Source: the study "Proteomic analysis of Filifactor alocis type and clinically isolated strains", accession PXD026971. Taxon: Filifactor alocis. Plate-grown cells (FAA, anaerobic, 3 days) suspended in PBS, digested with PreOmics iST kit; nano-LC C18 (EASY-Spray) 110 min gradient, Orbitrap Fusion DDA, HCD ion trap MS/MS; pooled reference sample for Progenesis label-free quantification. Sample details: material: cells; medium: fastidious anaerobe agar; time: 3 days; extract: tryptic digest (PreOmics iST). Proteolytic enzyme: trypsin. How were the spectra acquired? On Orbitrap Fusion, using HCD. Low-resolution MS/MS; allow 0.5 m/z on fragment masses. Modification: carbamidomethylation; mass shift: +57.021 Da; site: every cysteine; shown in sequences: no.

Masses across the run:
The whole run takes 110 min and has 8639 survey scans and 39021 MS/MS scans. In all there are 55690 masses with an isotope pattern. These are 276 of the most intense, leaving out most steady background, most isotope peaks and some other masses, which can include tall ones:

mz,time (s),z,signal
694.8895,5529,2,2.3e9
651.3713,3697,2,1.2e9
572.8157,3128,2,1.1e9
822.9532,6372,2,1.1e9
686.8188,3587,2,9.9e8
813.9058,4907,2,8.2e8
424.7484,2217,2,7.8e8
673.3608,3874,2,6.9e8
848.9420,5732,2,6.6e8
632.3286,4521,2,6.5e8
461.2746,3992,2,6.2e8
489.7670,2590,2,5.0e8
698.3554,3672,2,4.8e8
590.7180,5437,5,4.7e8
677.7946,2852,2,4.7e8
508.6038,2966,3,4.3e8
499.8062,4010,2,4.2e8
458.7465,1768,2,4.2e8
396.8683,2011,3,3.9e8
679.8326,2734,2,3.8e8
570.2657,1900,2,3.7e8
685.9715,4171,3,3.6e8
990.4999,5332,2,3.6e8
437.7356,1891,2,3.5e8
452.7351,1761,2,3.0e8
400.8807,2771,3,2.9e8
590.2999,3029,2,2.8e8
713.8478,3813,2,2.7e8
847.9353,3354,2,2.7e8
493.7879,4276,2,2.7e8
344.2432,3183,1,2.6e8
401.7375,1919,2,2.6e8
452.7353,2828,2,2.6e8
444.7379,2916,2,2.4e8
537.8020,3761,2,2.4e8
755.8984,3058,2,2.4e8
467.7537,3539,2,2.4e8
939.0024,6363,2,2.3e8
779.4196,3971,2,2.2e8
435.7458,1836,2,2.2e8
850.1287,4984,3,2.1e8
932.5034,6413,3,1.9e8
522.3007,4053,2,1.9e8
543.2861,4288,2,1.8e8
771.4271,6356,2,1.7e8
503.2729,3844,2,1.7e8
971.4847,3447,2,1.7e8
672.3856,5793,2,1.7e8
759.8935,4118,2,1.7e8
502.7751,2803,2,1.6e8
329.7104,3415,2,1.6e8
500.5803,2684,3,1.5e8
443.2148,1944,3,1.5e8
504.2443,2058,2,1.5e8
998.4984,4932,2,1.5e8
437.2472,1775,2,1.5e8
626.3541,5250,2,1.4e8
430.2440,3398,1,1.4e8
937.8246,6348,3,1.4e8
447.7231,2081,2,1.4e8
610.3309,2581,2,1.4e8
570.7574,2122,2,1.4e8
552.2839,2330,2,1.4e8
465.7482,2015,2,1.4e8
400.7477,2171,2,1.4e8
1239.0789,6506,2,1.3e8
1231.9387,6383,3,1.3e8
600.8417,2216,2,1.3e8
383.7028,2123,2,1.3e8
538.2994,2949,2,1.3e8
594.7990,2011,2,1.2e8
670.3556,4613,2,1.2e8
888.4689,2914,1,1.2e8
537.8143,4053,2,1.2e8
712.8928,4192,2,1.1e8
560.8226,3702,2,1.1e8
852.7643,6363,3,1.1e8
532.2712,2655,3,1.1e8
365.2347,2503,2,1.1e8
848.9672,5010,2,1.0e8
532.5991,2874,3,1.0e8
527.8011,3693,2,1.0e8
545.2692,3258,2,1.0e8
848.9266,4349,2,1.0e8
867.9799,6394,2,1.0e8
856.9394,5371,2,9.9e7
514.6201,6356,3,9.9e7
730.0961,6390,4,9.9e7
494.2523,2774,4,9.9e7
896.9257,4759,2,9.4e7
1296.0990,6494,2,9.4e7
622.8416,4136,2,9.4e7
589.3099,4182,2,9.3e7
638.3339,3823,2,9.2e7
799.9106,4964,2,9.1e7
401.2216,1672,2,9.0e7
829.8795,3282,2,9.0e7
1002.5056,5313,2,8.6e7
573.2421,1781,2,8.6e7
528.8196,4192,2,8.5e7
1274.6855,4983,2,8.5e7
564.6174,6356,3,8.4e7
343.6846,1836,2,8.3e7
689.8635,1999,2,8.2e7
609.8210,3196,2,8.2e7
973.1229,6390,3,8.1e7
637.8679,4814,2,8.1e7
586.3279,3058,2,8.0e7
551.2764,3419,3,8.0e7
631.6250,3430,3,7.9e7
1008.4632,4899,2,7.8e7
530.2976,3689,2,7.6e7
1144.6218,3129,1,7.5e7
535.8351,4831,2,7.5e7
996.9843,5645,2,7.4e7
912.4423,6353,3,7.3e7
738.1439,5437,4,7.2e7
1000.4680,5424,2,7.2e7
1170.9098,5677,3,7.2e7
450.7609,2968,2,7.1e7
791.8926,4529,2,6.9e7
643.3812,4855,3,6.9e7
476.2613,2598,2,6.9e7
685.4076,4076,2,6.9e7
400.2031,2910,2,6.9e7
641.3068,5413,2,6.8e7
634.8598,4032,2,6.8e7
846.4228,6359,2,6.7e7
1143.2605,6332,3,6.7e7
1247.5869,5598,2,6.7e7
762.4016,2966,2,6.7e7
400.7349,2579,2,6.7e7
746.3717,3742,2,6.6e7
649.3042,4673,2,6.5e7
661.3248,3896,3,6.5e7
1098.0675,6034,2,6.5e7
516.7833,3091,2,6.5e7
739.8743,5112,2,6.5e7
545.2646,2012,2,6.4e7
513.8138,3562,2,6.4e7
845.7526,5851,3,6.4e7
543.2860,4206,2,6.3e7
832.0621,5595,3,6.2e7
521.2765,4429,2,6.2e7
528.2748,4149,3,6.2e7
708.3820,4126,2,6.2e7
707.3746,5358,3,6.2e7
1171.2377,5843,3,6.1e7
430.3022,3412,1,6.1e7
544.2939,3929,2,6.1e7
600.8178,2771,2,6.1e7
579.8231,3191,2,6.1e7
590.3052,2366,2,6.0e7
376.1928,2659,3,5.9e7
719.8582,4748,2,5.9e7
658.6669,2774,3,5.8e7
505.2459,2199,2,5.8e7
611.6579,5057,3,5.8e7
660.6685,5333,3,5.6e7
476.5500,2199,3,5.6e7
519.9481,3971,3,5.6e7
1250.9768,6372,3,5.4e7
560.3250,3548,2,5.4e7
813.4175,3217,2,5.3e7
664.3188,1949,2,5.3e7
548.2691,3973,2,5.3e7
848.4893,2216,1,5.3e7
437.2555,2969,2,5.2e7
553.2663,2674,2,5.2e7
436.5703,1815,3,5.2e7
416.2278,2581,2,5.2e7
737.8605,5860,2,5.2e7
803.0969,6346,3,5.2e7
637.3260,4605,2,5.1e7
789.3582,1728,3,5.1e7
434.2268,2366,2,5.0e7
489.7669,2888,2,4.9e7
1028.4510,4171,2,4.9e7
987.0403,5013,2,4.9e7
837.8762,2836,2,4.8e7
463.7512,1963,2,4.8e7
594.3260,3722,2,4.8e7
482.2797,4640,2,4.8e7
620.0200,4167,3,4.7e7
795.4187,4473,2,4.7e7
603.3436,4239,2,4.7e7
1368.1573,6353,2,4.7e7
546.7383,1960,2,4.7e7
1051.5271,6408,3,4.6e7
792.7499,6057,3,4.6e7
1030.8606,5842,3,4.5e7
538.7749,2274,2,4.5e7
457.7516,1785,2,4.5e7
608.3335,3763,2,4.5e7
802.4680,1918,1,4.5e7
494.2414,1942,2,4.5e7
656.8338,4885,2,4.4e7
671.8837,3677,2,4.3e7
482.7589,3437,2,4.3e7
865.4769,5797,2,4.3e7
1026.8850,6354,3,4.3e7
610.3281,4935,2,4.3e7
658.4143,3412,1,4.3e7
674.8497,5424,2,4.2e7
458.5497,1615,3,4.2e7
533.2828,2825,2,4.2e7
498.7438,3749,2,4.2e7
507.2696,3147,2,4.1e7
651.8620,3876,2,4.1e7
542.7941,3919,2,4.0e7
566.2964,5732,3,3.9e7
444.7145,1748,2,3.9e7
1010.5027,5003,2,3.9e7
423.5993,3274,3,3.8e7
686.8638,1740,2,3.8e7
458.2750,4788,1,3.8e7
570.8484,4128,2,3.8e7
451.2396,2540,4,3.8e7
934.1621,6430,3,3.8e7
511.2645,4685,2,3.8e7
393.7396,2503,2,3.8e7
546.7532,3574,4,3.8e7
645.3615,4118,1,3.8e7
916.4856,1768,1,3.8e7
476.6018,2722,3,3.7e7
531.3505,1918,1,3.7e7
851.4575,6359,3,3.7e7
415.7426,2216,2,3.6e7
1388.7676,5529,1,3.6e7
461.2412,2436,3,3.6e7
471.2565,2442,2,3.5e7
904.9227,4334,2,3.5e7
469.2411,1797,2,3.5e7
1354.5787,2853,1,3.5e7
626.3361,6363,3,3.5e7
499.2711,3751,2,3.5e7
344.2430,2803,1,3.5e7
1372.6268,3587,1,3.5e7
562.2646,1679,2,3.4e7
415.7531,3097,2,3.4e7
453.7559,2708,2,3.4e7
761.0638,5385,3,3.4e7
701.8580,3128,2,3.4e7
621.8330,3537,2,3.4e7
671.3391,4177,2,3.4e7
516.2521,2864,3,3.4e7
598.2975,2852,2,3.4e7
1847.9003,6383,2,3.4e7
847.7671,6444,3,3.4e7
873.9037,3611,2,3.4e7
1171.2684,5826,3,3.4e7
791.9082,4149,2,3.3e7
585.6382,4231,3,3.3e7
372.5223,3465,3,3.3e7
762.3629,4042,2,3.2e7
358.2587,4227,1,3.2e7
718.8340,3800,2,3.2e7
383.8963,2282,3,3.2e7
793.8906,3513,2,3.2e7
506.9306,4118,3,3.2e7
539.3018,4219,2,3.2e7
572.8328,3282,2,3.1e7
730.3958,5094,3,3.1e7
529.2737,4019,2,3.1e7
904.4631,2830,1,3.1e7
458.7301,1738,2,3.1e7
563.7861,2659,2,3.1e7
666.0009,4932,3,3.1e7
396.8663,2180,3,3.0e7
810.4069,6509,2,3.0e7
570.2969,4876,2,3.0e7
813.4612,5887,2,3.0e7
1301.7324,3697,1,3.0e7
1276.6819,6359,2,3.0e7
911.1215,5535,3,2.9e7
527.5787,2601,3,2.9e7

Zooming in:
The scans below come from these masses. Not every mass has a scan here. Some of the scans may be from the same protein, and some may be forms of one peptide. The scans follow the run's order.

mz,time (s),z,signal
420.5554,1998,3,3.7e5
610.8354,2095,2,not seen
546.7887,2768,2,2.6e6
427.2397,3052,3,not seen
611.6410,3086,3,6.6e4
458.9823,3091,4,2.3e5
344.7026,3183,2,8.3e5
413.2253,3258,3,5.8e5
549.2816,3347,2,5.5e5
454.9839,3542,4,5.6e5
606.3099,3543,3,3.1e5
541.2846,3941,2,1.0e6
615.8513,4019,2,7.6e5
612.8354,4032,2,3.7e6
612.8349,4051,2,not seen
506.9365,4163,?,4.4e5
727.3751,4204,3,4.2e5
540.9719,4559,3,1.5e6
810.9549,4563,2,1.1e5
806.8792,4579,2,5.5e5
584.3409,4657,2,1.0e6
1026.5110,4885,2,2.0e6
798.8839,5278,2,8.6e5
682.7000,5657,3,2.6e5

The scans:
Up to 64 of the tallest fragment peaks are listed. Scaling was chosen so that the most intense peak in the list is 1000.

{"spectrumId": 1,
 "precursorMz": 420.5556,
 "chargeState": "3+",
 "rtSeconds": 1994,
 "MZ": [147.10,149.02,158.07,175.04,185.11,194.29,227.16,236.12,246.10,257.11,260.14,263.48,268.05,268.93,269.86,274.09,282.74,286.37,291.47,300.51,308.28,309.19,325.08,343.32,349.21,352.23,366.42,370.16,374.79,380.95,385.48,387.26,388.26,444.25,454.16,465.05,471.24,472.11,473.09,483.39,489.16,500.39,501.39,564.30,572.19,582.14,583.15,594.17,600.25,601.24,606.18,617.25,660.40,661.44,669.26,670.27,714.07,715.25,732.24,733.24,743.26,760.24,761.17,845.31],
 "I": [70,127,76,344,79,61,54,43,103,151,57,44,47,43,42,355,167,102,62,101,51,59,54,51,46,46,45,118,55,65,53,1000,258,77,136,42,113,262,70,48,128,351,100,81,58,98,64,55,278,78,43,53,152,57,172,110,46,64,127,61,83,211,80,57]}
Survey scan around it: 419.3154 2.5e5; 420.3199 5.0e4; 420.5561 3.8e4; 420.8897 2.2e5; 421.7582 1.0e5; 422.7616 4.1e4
Fragment ions: 175.04 is y1 +R; 274.09 is y2 +V; 387.26 is y3 +L; 500.39 is y4 +I; 660.40 is y5 +C; 472.11 is b4; 600.25 is b5 +Q; 300.51 is b5^2; 760.24 is b6 +C; 158.07 is y1-NH3; 257.11 is y2-NH3; 370.16 is y3-NH3; 454.16 is b4-H2O; 743.26 is b6-NH3; 388.26 is y3 iso1; 473.09 is b4 iso1; 501.39 is y4 iso1; 601.24 is b5 iso1; 661.44 is y5 iso1; 761.17 is b6 iso1
Candidate sequences:
  ERGEQCILVR	99%
Protein: Pyruvate, phosphate dikinase (ppdK, D6GPQ7)

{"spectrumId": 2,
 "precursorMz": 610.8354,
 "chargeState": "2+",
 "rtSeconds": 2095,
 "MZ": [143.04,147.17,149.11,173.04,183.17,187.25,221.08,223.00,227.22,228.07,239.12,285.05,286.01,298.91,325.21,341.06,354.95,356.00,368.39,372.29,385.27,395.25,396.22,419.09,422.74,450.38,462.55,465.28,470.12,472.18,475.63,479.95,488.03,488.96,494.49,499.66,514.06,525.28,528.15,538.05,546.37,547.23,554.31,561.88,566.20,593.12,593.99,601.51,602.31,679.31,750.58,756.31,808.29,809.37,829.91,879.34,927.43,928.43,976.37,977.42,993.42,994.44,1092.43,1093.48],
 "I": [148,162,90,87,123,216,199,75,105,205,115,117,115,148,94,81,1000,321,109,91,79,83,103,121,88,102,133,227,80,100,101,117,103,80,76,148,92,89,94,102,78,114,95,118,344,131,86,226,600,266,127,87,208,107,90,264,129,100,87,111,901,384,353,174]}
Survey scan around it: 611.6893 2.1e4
Fragment ions: 147.17 is y1 +K; 465.28 is y4 +GNF; 566.20 is y5 +T; 679.31 is y6 +L; 808.29 is y7 +E; 879.34 is y8 +A; 993.42 is y9 +N; 1092.43 is y10 +V; 228.07 is b2 +KV; 756.31 is b7; 927.43 is b9 +GN; 976.37 is y9-NH3; 395.25 is b4-H2O; 396.22 is b4-NH3; 525.28 is b5-NH3; 385.27 is a4; 809.37 is y7 iso1; 994.44 is y9 iso1; 1093.48 is y10 iso1
Candidate sequences:
  KVNAELTGNFK	99%
Protein: Pyruvate, phosphate dikinase (ppdK, D6GPQ7)

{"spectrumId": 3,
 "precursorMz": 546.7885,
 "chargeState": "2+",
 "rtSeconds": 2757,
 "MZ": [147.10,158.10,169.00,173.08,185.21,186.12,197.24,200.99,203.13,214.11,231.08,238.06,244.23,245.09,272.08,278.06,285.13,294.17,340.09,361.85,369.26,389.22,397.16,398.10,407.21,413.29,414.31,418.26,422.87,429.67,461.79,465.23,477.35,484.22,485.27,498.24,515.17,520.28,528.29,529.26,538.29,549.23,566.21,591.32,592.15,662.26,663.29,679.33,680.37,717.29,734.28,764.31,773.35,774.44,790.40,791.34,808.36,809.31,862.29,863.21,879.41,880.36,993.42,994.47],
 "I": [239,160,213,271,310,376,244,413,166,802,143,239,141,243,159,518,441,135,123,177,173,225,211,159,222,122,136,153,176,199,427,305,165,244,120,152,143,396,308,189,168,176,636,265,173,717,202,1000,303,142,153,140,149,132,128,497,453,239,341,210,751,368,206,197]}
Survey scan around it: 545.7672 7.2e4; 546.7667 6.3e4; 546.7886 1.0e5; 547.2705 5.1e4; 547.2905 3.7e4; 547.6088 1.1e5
Against scan 2, this peptide measures about 128.09 Da lighter. Recurring here: scan 2's y1, y4, y5, y6, y7, y8 and y9.
Fragment ions: 147.10 is y1 +K; 294.17 is y2 +F; 465.23 is y4 +GN; 566.21 is y5 +T; 679.33 is y6 +L; 808.36 is y7 +E; 879.41 is y8 +A; 993.42 is y9 +N; 214.11 is b2 +VN; 285.13 is b3 +A; 549.23 is y5-NH3; 790.40 is y7-H2O; 397.16 is b4-NH3; 186.12 is a2; 680.37 is y6 iso1; 809.31 is y7 iso1; 880.36 is y8 iso1
Candidate sequences:
  VNAELTGNFK	99%
Protein: Pyruvate, phosphate dikinase (ppdK, D6GPQ7)

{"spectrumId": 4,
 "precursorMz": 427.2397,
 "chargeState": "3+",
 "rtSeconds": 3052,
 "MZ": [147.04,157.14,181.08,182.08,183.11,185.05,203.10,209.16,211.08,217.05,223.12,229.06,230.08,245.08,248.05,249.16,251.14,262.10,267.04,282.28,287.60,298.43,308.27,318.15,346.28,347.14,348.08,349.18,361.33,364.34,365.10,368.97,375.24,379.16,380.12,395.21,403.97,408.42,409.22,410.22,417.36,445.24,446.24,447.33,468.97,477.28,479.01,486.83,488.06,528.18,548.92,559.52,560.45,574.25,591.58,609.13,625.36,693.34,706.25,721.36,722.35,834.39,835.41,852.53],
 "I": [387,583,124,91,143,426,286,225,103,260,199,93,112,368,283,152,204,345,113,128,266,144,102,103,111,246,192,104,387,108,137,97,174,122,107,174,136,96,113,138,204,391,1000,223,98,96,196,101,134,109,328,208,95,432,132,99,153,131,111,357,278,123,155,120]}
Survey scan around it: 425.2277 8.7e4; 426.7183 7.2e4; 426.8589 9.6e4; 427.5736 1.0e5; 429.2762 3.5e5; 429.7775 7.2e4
Fragment ions: 147.04 is y1 +K; 248.05 is y2 +T; 349.18 is y3 +T; 446.24 is y4 +P; 835.41 is y7 +EFL; 486.83 is y8^2 +H; 308.27 is b3 +PPL; 445.24 is b4 +H; 223.12 is b4^2; 574.25 is b5 +E; 287.60 is b5^2; 721.36 is b6 +F; 361.33 is b6^2; 834.39 is b7 +L; 447.33 is y4 iso1
Candidate sequences:
  PPLHEFLPTTK	99%
Protein: Pyruvate, phosphate dikinase (ppdK, D6GPQ7)

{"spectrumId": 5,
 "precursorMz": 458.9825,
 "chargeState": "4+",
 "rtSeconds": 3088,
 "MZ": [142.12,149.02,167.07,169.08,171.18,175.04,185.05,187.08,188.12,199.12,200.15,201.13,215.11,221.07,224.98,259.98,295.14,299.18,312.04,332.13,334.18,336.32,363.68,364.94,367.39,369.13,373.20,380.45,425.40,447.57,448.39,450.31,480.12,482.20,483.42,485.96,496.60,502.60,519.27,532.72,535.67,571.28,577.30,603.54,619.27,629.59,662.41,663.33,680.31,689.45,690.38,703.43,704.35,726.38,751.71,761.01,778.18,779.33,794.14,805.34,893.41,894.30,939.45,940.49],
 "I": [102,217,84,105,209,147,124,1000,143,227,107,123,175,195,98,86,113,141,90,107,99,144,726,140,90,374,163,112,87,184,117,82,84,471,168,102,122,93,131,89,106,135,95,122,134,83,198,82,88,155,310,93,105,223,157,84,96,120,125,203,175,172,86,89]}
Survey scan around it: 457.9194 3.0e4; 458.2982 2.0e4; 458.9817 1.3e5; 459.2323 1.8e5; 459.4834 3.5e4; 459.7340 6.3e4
Fragment ions: 175.04 is y1 +R; 312.04 is y2 +H; 369.13 is y3 +G; 185.05 is y3^2; 482.20 is y4 +L; 726.38 is y6 +PM(ox); 363.68 is y6^2; 939.45 is y8 +VN; 703.43 is y12^2; 215.11 is b2 +DV; 447.57 is b8^2; 295.14 is y2-NH3; 187.08 is a2
Candidate sequences:
  DVVNSLHEVNPM(ox)LGHR	99%
Protein: Pyruvate, phosphate dikinase (ppdK, D6GPQ7)

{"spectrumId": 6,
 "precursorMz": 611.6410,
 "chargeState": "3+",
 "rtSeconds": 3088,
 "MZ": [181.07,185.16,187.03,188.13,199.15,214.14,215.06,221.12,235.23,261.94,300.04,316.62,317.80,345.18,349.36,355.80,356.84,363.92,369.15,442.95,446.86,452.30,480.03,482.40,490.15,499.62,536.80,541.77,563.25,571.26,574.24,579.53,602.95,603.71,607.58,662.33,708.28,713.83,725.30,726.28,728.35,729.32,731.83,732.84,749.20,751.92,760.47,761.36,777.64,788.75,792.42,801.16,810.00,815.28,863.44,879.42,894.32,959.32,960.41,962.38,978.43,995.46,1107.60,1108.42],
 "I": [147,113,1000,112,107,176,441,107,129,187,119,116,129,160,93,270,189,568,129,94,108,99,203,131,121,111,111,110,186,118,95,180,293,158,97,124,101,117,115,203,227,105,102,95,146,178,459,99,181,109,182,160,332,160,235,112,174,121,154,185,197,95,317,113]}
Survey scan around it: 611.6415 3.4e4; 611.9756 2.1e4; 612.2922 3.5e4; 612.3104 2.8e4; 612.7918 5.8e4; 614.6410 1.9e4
Same neutral mass as scan 5, in a different charge state and at about the same time. Recurring here: that scan's b2, y3, y3^2, y4, y6 and y6^2.
Fragment ions: 369.15 is y3 +GHR; 185.16 is y3^2; 482.40 is y4 +L; 726.28 is y6 +PM(ox); 363.92 is y6^2; 760.47 is y13^2; 810.00 is y14^2 +V; 215.06 is b2 +DV; 894.32 is b8; 1107.60 is b10 +VN; 602.95 is b11^2 +P; 708.28 is y6-H2O; 187.03 is a2; 1108.42 is b10 iso1
Candidate sequences:
  DVVNSLHEVNPM(ox)LGHR	99%
Protein: Pyruvate, phosphate dikinase (ppdK, D6GPQ7)

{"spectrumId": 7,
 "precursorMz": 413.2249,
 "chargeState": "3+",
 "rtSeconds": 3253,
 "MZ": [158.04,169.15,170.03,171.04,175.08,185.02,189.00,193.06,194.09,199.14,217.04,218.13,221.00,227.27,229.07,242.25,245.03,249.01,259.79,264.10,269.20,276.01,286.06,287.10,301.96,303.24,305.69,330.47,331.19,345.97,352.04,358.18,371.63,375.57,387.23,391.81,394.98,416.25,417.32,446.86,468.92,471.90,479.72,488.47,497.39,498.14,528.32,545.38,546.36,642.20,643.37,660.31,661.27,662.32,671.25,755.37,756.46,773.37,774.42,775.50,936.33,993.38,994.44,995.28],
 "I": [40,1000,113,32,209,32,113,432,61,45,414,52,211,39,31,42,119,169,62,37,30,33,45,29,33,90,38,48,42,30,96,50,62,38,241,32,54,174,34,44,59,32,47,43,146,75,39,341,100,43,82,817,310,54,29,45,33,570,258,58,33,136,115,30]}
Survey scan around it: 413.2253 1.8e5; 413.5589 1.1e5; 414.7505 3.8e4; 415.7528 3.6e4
Fragment ions: 175.08 is y1 +R; 303.24 is y2 +K; 416.25 is y3 +I; 545.38 is y4 +E; 660.31 is y5 +D; 221.00 is y5^3; 773.37 is y6 +I; 387.23 is y6^2; 993.38 is y8 +GY; 497.39 is y8^2; 245.03 is b2 +LM; 158.04 is y1-NH3; 643.37 is y5-NH3; 755.37 is y6-H2O; 217.04 is a2; 417.32 is y3 iso1; 546.36 is y4 iso1; 661.27 is y5 iso1; 774.42 is y6 iso1
Candidate sequences:
  LMGYIDEIKR	99%
Protein: Pyruvate, phosphate dikinase (ppdK, D6GPQ7)

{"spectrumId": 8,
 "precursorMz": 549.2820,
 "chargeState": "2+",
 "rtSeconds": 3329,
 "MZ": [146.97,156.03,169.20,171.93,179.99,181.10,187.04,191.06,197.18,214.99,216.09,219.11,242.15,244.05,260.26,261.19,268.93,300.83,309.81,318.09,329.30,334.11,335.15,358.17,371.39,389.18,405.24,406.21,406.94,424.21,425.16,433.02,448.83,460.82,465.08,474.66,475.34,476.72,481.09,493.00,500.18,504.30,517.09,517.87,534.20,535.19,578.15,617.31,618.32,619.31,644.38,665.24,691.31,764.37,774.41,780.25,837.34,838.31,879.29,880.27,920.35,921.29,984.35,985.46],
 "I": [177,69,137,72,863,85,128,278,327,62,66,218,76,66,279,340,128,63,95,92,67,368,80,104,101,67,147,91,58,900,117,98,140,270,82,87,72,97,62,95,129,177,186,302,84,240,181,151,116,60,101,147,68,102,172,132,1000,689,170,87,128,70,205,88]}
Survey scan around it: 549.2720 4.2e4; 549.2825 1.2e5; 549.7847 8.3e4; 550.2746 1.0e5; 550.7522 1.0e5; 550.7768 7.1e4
Fragment ions: 146.97 is y1 +K; 260.26 is y2 +I; 389.18 is y3 +E; 504.30 is y4 +D; 617.31 is y5 +I; 780.25 is y6 +Y; 837.34 is y7 +G; 984.35 is y8 +M(ox); 493.00 is y8^2; 261.19 is b2 +LM(ox); 318.09 is b3 +G; 481.09 is b4 +Y; 242.15 is y2-H2O; 691.31 is b6-H2O; 985.46 is y8 iso1
Candidate sequences:
  LM(ox)GYIDEIK	99%
Protein: Pyruvate, phosphate dikinase (ppdK, D6GPQ7)

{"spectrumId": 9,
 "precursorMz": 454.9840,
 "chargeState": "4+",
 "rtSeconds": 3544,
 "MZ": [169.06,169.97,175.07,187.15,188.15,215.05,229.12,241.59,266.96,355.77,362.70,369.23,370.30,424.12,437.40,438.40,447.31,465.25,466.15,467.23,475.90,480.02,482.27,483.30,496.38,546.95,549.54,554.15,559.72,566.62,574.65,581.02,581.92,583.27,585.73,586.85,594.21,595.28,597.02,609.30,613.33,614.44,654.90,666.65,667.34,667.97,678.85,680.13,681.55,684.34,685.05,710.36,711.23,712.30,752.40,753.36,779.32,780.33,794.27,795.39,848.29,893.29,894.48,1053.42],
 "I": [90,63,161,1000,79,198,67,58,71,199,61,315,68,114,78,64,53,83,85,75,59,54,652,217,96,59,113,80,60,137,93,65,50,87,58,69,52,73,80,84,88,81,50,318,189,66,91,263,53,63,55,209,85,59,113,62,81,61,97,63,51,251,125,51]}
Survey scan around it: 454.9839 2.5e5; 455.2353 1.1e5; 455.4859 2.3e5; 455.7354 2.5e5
Compared with scan 5, the neutral mass is about 15.99 Da lighter. Recurring here: that scan's b2, y1, y3 and y4. Moved by the same mass, divided by the ion's charge: that scan's y6 to 710.36, y6^2 to 355.77.
Fragment ions: 175.07 is y1 +R; 369.23 is y3 +GH; 482.27 is y4 +L; 613.33 is y5 +M; 710.36 is y6 +P; 355.77 is y6^2; 752.40 is y13^2; 215.05 is b2 +DV; 554.15 is b10^2; 465.25 is y4-NH3; 187.15 is a2; 370.30 is y3 iso1; 483.30 is y4 iso1; 711.23 is y6 iso1
Candidate sequences:
  DVVNSLHEVNPMLGHR	99%
Protein: Pyruvate, phosphate dikinase (ppdK, D6GPQ7)

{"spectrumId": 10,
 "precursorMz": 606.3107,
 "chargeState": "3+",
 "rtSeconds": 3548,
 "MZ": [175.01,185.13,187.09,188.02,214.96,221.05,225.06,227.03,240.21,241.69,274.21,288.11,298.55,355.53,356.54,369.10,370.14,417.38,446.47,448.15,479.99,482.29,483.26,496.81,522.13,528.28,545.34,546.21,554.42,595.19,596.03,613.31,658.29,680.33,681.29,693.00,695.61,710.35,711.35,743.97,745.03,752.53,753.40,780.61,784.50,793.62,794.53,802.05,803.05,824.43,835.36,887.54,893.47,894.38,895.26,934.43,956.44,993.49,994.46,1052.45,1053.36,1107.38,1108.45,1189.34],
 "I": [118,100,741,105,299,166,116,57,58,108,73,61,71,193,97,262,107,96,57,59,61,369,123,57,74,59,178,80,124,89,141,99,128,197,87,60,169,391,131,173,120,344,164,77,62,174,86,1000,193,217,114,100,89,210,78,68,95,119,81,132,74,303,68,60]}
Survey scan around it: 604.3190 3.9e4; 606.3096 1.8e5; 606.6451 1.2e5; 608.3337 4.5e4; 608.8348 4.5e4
The same neutral mass as scan 9, in a different charge state and at about the same time. Shared peaks include scan 9's b2, b10^2, y1, y3, y4, y5, y6 and y13^2.
Fragment ions: 175.01 is y1 +R; 369.10 is y3 +GH; 185.13 is y3^2; 482.29 is y4 +L; 241.69 is y4^2; 613.31 is y5 +M; 710.35 is y6 +P; 824.43 is y7 +N; 1052.45 is y9 +EV; 1189.34 is y10 +H; 695.61 is y12^2 +SL; 752.53 is y13^2 +N; 802.05 is y14^2 +V; 214.96 is b2 +DV; 894.38 is b8; 448.15 is b8^2; 993.49 is b9 +V; 1107.38 is b10 +N; 554.42 is b10^2; 545.34 is b10-H2O^2; 187.09 is a2; 595.19 is y10^2 or y5-H2O; 483.26 is y4 iso1; 711.35 is y6 iso1; 895.26 is b8 iso1; 994.46 is b9 iso1; 1053.36 is y9 iso1; 1108.45 is b10 iso1
Candidate sequences:
  DVVNSLHEVNPMLGHR	99%
Protein: Pyruvate, phosphate dikinase (ppdK, D6GPQ7)

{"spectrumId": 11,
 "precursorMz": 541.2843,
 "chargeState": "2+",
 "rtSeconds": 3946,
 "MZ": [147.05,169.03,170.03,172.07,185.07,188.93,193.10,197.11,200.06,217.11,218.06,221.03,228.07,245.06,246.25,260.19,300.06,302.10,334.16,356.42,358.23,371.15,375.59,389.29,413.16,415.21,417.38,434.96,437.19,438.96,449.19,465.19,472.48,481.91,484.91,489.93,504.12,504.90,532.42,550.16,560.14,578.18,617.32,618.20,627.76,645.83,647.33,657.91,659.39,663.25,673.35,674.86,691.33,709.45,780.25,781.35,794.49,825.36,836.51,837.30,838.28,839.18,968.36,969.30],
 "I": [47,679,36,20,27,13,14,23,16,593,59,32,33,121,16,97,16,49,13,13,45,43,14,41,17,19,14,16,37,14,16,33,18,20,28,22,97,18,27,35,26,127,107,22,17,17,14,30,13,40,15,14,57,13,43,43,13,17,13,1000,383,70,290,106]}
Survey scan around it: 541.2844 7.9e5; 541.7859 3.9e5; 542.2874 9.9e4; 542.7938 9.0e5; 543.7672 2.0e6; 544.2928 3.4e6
Against scan 8, this peptide measures about 16.00 Da lighter. The peaks in common include that scan's y1, y2, y3, y4, y5, y6 and y7. Shifted by that mass, divided by the ion's charge: that scan's b2 to 245.06, b3 to 302.10, b4 to 465.19, y8 to 968.36, y8^2 to 484.91.
Fragment ions: 147.05 is y1 +K; 260.19 is y2 +I; 389.29 is y3 +E; 504.12 is y4 +D; 617.32 is y5 +I; 780.25 is y6 +Y; 837.30 is y7 +G; 968.36 is y8 +M; 484.91 is y8^2; 245.06 is b2 +LM; 302.10 is b3 +G; 465.19 is b4 +Y; 578.18 is b5 +I; 371.15 is y3-H2O; 560.14 is b5-H2O; 217.11 is a2; 437.19 is a4; 550.16 is a5; 532.42 is prec-H2O^2; 618.20 is y5 iso1; 838.28 is y7 iso1; 969.30 is y8 iso1
Candidate sequences:
  LMGYIDEIK	99%
Protein: Pyruvate, phosphate dikinase (ppdK, D6GPQ7)

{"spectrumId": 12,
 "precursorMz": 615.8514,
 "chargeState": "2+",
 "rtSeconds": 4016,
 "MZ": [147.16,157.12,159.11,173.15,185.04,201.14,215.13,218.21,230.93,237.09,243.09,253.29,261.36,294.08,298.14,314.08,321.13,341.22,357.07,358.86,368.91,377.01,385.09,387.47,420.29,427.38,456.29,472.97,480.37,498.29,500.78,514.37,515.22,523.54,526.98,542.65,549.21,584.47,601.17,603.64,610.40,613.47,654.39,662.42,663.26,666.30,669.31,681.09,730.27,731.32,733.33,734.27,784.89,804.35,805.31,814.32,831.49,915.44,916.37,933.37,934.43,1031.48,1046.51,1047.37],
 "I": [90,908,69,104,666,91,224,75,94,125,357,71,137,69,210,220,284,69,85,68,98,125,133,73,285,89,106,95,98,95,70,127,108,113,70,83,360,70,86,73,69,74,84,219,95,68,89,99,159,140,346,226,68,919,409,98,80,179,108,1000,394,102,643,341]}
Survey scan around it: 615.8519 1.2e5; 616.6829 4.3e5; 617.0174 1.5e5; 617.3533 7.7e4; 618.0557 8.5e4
Fragment ions: 147.16 is y1 +K; 321.13 is y3 +SS; 420.29 is y4 +V; 549.21 is y5 +E; 662.42 is y6 +L; 733.33 is y7 +A; 804.35 is y8 +A; 933.37 is y9 +E; 1046.51 is y10 +I; 185.04 is b2 +AI; 298.14 is b3 +I; 498.29 is b5 +EA; 915.44 is y9-H2O; 157.12 is a2; 654.39 is a7; 663.26 is y6 iso1; 805.31 is y8 iso1; 934.43 is y9 iso1; 1047.37 is y10 iso1
Candidate sequences:
  AIIEAALEVSSK	99%
Protein: Pyruvate, phosphate dikinase (ppdK, D6GPQ7)

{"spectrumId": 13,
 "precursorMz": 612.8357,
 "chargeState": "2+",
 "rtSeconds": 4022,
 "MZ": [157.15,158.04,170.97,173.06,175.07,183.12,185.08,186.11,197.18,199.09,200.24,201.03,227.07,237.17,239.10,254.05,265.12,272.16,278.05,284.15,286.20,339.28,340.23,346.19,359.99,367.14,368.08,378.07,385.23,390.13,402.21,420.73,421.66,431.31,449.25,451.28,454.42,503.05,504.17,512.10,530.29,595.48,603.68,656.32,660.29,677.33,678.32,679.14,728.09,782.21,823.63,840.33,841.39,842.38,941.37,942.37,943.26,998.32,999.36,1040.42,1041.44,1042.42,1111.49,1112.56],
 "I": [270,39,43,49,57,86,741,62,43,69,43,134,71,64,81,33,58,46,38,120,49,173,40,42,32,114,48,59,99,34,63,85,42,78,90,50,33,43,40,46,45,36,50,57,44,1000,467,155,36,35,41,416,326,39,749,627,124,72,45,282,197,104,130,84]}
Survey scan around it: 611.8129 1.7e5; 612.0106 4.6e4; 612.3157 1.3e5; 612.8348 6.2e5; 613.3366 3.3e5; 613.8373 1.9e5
Fragment ions: 175.07 is y1 +R; 451.28 is y3 +IY; 677.33 is y5 +PE; 339.28 is y5^2; 840.33 is y6 +Y; 420.73 is y6^2; 941.37 is y7 +T; 1040.42 is y8 +V; 1111.49 is y9 +A; 185.08 is b2 +LA; 284.15 is b3 +V; 385.23 is b4 +T; 660.29 is y5-NH3; 367.14 is b4-H2O; 530.29 is b5-H2O; 157.15 is a2; 678.32 is y5 iso1; 1041.44 is y8 iso1; 1112.56 is y9 iso1
Candidate sequences:
  LAVTYPEIYR	99%
Protein: Pyruvate, phosphate dikinase (ppdK, D6GPQ7)

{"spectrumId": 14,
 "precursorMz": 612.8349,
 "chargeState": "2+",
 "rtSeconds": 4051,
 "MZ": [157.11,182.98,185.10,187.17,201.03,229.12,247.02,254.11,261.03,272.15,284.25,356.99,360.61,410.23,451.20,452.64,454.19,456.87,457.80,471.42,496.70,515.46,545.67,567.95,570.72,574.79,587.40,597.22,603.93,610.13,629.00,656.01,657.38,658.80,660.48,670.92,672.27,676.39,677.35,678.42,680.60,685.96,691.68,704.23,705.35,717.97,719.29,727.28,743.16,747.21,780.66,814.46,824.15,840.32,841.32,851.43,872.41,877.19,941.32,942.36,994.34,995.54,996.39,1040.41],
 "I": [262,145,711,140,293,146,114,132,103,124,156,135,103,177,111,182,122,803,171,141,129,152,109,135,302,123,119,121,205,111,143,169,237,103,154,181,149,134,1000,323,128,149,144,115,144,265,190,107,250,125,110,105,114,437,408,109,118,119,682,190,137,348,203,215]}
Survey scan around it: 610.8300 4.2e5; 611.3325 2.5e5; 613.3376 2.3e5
The same precursor as scan 13 and at about the same time. The peaks in common include scan 13's b2, b3, y3, y5, y6, y7 and y8.
Fragment ions: 451.20 is y3 +IYR; 677.35 is y5 +PE; 840.32 is y6 +Y; 941.32 is y7 +T; 471.42 is y7^2; 1040.41 is y8 +V; 185.10 is b2 +LA; 284.25 is b3 +V; 157.11 is a2 or y1-H2O; 603.93 is prec-H2O^2; 678.42 is y5 iso1; 942.36 is y7 iso1
Candidate sequences:
  LAVTYPEIYR	99%
Protein: Pyruvate, phosphate dikinase (ppdK, D6GPQ7)

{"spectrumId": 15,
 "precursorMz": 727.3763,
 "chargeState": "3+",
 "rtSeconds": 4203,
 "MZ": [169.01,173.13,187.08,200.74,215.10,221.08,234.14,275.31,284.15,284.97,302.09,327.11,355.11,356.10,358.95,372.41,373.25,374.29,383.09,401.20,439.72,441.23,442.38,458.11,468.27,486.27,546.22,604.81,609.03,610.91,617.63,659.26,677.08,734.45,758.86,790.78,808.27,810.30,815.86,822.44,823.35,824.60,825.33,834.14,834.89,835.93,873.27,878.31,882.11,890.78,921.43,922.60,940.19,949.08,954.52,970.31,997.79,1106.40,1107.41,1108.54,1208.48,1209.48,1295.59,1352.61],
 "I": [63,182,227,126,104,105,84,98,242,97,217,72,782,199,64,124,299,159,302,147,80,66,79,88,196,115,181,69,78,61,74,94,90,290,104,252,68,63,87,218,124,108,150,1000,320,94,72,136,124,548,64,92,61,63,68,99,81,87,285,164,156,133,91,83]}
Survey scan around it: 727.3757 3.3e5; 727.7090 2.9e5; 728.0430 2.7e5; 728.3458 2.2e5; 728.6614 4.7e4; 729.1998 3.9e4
Fragment ions: 275.31 is y2 +KK; 374.29 is y3 +V; 546.22 is y5 +GD; 659.26 is y6 +L; 822.44 is y7 +Y; 921.43 is y8 +V; 604.81 is y11^2 +TGE; 1295.59 is y12 +S; 1352.61 is y13 +G; 677.08 is y13^2; 790.78 is y15^2 +LN; 834.14 is y16^2 +S; 890.78 is y17^2 +I; 940.19 is y18^2 +V; 997.79 is y19^2 +D; 187.08 is b2 +EG; 302.09 is b3 +D; 401.20 is b4 +V; 169.01 is b2-H2O; 284.15 is b3-H2O; 383.09 is b4-H2O; 810.30 is b8-H2O; 954.52 is b10-H2O; 486.27 is a5; 823.35 is y7 iso1
Candidate sequences:
  EGDVISLNGSTGEVYLGDVKK	99%
Protein: Pyruvate, phosphate dikinase (ppdK, D6GPQ7)

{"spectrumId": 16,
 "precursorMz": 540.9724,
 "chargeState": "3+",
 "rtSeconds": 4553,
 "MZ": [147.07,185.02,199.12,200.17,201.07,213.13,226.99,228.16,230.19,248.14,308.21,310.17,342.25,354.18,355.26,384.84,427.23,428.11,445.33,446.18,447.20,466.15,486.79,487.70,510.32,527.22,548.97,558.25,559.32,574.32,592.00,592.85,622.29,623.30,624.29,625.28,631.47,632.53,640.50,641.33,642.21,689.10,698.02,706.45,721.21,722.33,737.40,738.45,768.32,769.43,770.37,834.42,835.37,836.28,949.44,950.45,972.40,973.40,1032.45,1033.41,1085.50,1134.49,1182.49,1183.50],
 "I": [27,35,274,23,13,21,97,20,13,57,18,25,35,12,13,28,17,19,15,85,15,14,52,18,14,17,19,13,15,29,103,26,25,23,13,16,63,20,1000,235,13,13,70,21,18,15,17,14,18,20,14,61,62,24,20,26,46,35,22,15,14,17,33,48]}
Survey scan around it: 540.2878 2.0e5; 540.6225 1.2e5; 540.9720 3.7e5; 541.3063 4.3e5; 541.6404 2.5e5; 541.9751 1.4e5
Against scan 4, the neutral mass is about 341.20 Da heavier. Recurring here: that scan's y1, y2, y4, y7 and y8^2.
Fragment ions: 147.07 is y1 +K; 248.14 is y2 +T; 446.18 is y4 +PT; 706.45 is y6 +FL; 835.37 is y7 +E; 972.40 is y8 +H; 486.79 is y8^2; 1182.49 is y10 +PL; 592.00 is y10^2; 640.50 is y11^2 +P; 698.02 is y12^2 +D; 226.99 is b2 +LL; 342.25 is b3 +D; 384.84 is b7-H2O^2; 199.12 is a2; 447.20 is y4 iso1; 836.28 is y7 iso1; 973.40 is y8 iso1
Candidate sequences:
  LLDPPLHEFLPTTK	99%
Protein: Pyruvate, phosphate dikinase (ppdK, D6GPQ7)

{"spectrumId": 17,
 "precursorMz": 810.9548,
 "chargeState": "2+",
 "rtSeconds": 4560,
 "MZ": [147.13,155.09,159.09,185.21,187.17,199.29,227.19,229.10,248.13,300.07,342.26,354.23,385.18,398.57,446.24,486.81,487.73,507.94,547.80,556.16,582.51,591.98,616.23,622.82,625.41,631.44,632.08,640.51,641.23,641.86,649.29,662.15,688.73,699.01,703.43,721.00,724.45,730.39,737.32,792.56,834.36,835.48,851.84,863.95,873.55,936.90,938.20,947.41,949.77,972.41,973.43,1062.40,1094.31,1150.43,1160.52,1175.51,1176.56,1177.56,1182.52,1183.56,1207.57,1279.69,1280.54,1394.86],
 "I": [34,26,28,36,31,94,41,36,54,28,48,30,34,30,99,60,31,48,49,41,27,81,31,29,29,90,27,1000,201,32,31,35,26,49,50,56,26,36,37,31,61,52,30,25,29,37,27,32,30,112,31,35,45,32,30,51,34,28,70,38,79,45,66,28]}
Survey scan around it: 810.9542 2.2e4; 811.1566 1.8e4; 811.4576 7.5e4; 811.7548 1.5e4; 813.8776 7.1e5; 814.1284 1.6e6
Same neutral mass as scan 16, in a different charge state and at about the same time. Shared peaks include scan 16's b3, y1, y2, y4, y8, y8^2, y10^2 and y11^2.
Fragment ions: 147.13 is y1 +K; 248.13 is y2 +T; 446.24 is y4 +PT; 972.41 is y8; 486.81 is y8^2; 591.98 is y10^2 +PL; 1279.69 is y11 +P; 640.51 is y11^2; 227.19 is b2 +LL; 342.26 is b3 +D; 649.29 is b6 +PPL; 1062.40 is b9 +HEF; 1175.51 is b10 +L; 199.29 is a2; 631.44 is b6-H2O or y11-H2O^2; 973.43 is y8 iso1; 1176.56 is b10 iso1
Candidate sequences:
  LLDPPLHEFLPTTK	99%
Protein: Pyruvate, phosphate dikinase (ppdK, D6GPQ7)

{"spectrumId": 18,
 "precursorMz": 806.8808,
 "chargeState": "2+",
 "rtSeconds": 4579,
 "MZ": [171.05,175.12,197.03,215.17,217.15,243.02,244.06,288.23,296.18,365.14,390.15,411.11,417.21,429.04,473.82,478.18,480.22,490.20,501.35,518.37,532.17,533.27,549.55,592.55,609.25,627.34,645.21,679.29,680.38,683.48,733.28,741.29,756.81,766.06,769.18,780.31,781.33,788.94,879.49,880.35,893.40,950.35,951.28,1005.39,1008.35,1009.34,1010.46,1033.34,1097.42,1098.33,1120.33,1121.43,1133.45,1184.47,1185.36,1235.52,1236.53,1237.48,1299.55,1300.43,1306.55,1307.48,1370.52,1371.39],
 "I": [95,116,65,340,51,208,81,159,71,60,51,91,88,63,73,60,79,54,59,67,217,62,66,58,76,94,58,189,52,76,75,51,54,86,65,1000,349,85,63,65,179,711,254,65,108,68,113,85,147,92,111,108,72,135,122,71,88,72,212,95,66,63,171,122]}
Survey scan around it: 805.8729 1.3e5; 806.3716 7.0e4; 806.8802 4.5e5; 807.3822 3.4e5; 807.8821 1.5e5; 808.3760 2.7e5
Fragment ions: 175.12 is y1 +R; 288.23 is y2 +L; 417.21 is y3 +E; 532.17 is y4 +D; 679.29 is y5 +F; 780.31 is y6 +T; 893.40 is y7 +I; 950.35 is y8 +G; 1097.42 is y9 +M(ox); 1184.47 is y10 +S; 1299.55 is y11 +D; 1370.52 is y12 +A; 243.02 is b2 +EL; 429.04 is b4 +AD; 733.28 is y13-H2O^2; 296.18 is b3-H2O; 411.11 is b4-H2O; 645.21 is b6-H2O; 215.17 is a2; 533.27 is y4 iso1; 680.38 is y5 iso1; 781.33 is y6 iso1; 951.28 is y8 iso1; 1098.33 is y9 iso1; 1185.36 is y10 iso1; 1300.43 is y11 iso1; 1371.39 is y12 iso1
Candidate sequences:
  ELADSM(ox)GITFDELR	99%
Protein: Pyruvate, phosphate dikinase (ppdK, D6GPQ7)

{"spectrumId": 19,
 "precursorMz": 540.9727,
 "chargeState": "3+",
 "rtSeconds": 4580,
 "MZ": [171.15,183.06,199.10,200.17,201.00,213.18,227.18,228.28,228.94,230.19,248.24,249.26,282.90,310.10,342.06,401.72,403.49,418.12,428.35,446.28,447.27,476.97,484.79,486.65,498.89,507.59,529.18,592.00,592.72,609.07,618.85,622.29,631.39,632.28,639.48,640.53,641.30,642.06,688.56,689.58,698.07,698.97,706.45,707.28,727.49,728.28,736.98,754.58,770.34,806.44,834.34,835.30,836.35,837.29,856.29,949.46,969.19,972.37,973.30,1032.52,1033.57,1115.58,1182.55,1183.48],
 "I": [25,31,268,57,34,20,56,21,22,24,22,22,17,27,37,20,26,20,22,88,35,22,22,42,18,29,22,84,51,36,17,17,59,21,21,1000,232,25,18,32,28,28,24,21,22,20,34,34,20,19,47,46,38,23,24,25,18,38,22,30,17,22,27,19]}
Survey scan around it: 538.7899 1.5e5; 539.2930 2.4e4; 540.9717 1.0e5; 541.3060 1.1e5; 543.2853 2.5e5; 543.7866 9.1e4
Same precursor as scan 16 and at about the same time. The peaks in common include that scan's b2, b3, y4, y8, y8^2, y10, y10^2 and y11^2.
Fragment ions: 446.28 is y4; 972.37 is y8; 486.65 is y8^2; 1182.55 is y10 +PL; 592.00 is y10^2; 640.53 is y11^2 +P; 227.18 is b2 +LL; 342.06 is b3 +D; 199.10 is a2; 447.27 is y4 iso1; 973.30 is y8 iso1; 1183.48 is y10 iso1
Candidate sequences:
  LLDPPLHEFLPTTK	99%
Protein: Pyruvate, phosphate dikinase (ppdK, D6GPQ7)

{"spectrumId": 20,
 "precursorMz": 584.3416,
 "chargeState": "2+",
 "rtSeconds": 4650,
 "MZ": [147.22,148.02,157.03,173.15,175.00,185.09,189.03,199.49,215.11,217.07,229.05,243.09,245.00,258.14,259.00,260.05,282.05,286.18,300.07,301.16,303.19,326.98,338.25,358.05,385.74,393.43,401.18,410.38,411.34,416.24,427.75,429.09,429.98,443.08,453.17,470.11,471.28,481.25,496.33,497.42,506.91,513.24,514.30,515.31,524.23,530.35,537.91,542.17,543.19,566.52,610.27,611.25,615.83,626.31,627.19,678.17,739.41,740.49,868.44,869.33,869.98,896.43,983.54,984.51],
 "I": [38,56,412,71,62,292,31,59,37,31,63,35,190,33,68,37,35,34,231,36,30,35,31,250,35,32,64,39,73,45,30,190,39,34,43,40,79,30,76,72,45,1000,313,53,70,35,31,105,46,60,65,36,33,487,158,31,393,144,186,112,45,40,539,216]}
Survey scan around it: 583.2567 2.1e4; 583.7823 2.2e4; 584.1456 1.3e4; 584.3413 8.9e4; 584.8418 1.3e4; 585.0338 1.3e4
Fragment ions: 175.00 is y1 +R; 303.19 is y2 +Q; 416.24 is y3 +L; 513.24 is y4 +P; 626.31 is y5 +L; 739.41 is y6 +L; 868.44 is y7 +E; 983.54 is y8 +D; 185.09 is b2 +AL; 300.07 is b3 +D; 429.09 is b4 +E; 542.17 is b5 +L; 282.05 is b3-H2O; 524.23 is b5-H2O; 157.03 is a2; 401.18 is a4; 429.98 is b4 iso1; 514.30 is y4 iso1; 543.19 is b5 iso1; 627.19 is y5 iso1; 740.49 is y6 iso1; 869.33 is y7 iso1; 984.51 is y8 iso1
Candidate sequences:
  ALDELLPLQR	99%
Protein: Pyruvate, phosphate dikinase (ppdK, D6GPQ7)

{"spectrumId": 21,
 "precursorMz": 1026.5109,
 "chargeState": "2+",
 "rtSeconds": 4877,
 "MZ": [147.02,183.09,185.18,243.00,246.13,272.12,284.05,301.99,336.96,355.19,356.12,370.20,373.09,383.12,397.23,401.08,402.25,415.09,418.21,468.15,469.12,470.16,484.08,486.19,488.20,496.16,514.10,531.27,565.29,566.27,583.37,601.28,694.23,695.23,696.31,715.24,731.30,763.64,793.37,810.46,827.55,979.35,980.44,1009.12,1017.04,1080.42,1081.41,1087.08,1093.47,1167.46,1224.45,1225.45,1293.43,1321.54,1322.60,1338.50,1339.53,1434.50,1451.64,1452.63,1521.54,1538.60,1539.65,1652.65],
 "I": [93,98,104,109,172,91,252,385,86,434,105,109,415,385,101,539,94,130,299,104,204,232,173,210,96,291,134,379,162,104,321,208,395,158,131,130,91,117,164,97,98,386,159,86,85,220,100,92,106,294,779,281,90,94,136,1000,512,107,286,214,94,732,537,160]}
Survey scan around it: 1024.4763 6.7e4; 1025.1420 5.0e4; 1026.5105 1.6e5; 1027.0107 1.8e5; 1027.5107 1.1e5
Compared with scan 15, this peptide measures about 128.10 Da lighter. The peaks in common include scan 15's b3 and b4. Moved by the same mass: that scan's y2 to 147.02 (y1 here), y3 to 246.13 (y2 here), y5 to 418.21 (y4 here), y6 to 531.27 (y5 here), y7 to 694.23 (y6 here).
Fragment ions: 147.02 is y1 +K; 246.13 is y2 +V; 418.21 is y4 +GD; 531.27 is y5 +L; 694.23 is y6 +Y; 793.37 is y7 +V; 979.35 is y9 +GE; 1080.42 is y10 +T; 1167.46 is y11 +S; 1224.45 is y12 +G; 1338.50 is y13 +N; 1451.64 is y14 +L; 1538.60 is y15 +S; 301.99 is b3 +EGD; 401.08 is b4 +V; 514.10 is b5 +I; 601.28 is b6 +S; 1521.54 is b15; 1321.54 is y13-NH3; 284.05 is b3-H2O; 383.12 is b4-H2O; 496.16 is b5-H2O; 373.09 is a4; 486.19 is a5; 402.25 is b4 iso1; 695.23 is y6 iso1; 980.44 is y9 iso1; 1081.41 is y10 iso1; 1225.45 is y12 iso1; 1339.53 is y13 iso1; 1452.63 is y14 iso1; 1539.65 is y15 iso1
Candidate sequences:
  EGDVISLNGSTGEVYLGDVK	99%
Protein: Pyruvate, phosphate dikinase (ppdK, D6GPQ7)

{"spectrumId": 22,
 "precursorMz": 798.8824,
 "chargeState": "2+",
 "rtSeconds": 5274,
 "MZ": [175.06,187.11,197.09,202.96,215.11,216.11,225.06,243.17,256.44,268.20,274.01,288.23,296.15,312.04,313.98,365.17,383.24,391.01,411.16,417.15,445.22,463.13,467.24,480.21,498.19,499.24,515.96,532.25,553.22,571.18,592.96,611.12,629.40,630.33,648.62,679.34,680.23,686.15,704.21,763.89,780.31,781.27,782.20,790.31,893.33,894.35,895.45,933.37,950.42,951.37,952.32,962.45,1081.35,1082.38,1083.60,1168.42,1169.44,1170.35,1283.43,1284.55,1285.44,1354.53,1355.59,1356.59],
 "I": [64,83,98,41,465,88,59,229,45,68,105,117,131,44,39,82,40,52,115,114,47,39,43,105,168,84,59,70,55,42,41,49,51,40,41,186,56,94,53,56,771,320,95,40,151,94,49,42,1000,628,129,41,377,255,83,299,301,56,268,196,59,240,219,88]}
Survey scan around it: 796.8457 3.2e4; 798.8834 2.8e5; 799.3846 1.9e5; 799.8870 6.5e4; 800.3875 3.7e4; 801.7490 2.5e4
Against scan 18, this peptide measures about 16.00 Da lighter. Recurring here: scan 18's y1, y2, y3, y4, y5, y6, y7 and y8. Moved by the same mass: scan 18's y9 to 1081.35, y10 to 1168.42, y11 to 1283.43, y12 to 1354.53.
Fragment ions: 175.06 is y1 +R; 288.23 is y2 +L; 417.15 is y3 +E; 532.25 is y4 +D; 679.34 is y5 +F; 780.31 is y6 +T; 893.33 is y7 +I; 950.42 is y8 +G; 1081.35 is y9 +M; 1168.42 is y10 +S; 1283.43 is y11 +D; 1354.53 is y12 +A; 243.17 is b2 +EL; 313.98 is b3 +A; 515.96 is b5 +DS; 704.21 is b7 +MG; 933.37 is y8-NH3; 225.06 is b2-H2O; 296.15 is b3-H2O; 411.16 is b4-H2O; 498.19 is b5-H2O; 686.15 is b7-H2O; 215.11 is a2; 680.23 is y5 iso1; 781.27 is y6 iso1; 894.35 is y7 iso1; 951.37 is y8 iso1; 1082.38 is y9 iso1; 1284.55 is y11 iso1; 1355.59 is y12 iso1
Candidate sequences:
  ELADSMGITFDELR	99%
Protein: Pyruvate, phosphate dikinase (ppdK, D6GPQ7)

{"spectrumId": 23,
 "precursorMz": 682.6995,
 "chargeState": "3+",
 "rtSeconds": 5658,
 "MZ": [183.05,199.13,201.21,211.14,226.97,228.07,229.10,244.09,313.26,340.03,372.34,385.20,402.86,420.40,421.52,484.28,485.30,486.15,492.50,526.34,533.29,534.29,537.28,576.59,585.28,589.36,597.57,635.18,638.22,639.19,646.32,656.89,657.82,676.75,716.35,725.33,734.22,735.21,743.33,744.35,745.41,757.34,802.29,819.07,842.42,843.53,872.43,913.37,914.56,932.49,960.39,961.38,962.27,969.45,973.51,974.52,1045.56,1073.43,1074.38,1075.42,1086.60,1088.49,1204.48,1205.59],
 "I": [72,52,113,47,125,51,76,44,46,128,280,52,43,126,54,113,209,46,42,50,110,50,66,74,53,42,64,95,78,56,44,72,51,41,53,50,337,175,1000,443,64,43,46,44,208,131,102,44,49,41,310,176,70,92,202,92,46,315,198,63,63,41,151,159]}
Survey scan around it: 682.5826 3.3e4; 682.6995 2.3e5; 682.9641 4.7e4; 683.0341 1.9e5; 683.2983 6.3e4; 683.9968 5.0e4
Fragment ions: 533.29 is y5; 646.32 is y6 +L; 743.33 is y7 +P; 372.34 is y7^2; 842.42 is y8 +V; 973.51 is y9 +M; 1086.60 is y10 +I; 656.89 is y12^2 +PE; 244.09 is b2 +KD; 635.18 is b5 +YDL; 734.22 is b6 +V; 960.39 is b8 +PE; 1073.43 is b9 +I; 537.28 is b9^2; 1204.48 is b10 +M; 757.34 is b13^2 +VPL; 725.33 is y7-H2O; 226.97 is b2-NH3; 716.35 is b6-H2O; 534.29 is y5 iso1; 735.21 is b6 iso1; 744.35 is y7 iso1; 843.53 is y8 iso1; 961.38 is b8 iso1; 974.52 is y9 iso1; 1074.38 is b9 iso1
Candidate sequences:
  KDYDLVPEIMVPLIGSEK	99%
Protein: Pyruvate, phosphate dikinase (ppdK, D6GPQ7)

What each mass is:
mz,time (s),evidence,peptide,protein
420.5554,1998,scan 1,ERGEQCILVR,ppdK
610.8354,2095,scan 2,KVNAELTGNFK,ppdK
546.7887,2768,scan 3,VNAELTGNFK,ppdK
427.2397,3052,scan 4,PPLHEFLPTTK,ppdK
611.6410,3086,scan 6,DVVNSLHEVNPM(ox)LGHR,ppdK
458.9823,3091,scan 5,DVVNSLHEVNPM(ox)LGHR,ppdK
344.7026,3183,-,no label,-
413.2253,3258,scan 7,LMGYIDEIKR,ppdK
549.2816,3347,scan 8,LM(ox)GYIDEIK,ppdK
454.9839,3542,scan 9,DVVNSLHEVNPMLGHR,ppdK
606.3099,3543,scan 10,DVVNSLHEVNPMLGHR,ppdK
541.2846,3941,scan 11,LMGYIDEIK,ppdK
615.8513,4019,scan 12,AIIEAALEVSSK,ppdK
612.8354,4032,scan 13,LAVTYPEIYR,ppdK
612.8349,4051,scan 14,LAVTYPEIYR,ppdK
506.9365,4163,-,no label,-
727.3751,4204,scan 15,EGDVISLNGSTGEVYLGDVKK,ppdK
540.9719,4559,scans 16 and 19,LLDPPLHEFLPTTK,ppdK
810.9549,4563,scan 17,LLDPPLHEFLPTTK,ppdK
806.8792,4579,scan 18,ELADSM(ox)GITFDELR,ppdK
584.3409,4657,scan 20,ALDELLPLQR,ppdK
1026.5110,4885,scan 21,EGDVISLNGSTGEVYLGDVK,ppdK
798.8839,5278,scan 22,ELADSMGITFDELR,ppdK
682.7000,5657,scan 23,KDYDLVPEIMVPLIGSEK,ppdK

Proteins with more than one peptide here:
- Scans 1, 2, 3, 4, 5, 6, 7, 8, 9, 10, 11, 12, 13, 14, 15, 16, 17, 18, 19, 20, 21, 22 and 23: 15 peptides of Pyruvate, phosphate dikinase (ppdK, D6GPQ7). These scans cover residues 418-427, 491-521, 523-532, 589-598, 617-630, 635-664, 668-677 and 682-711 of its 873 residues.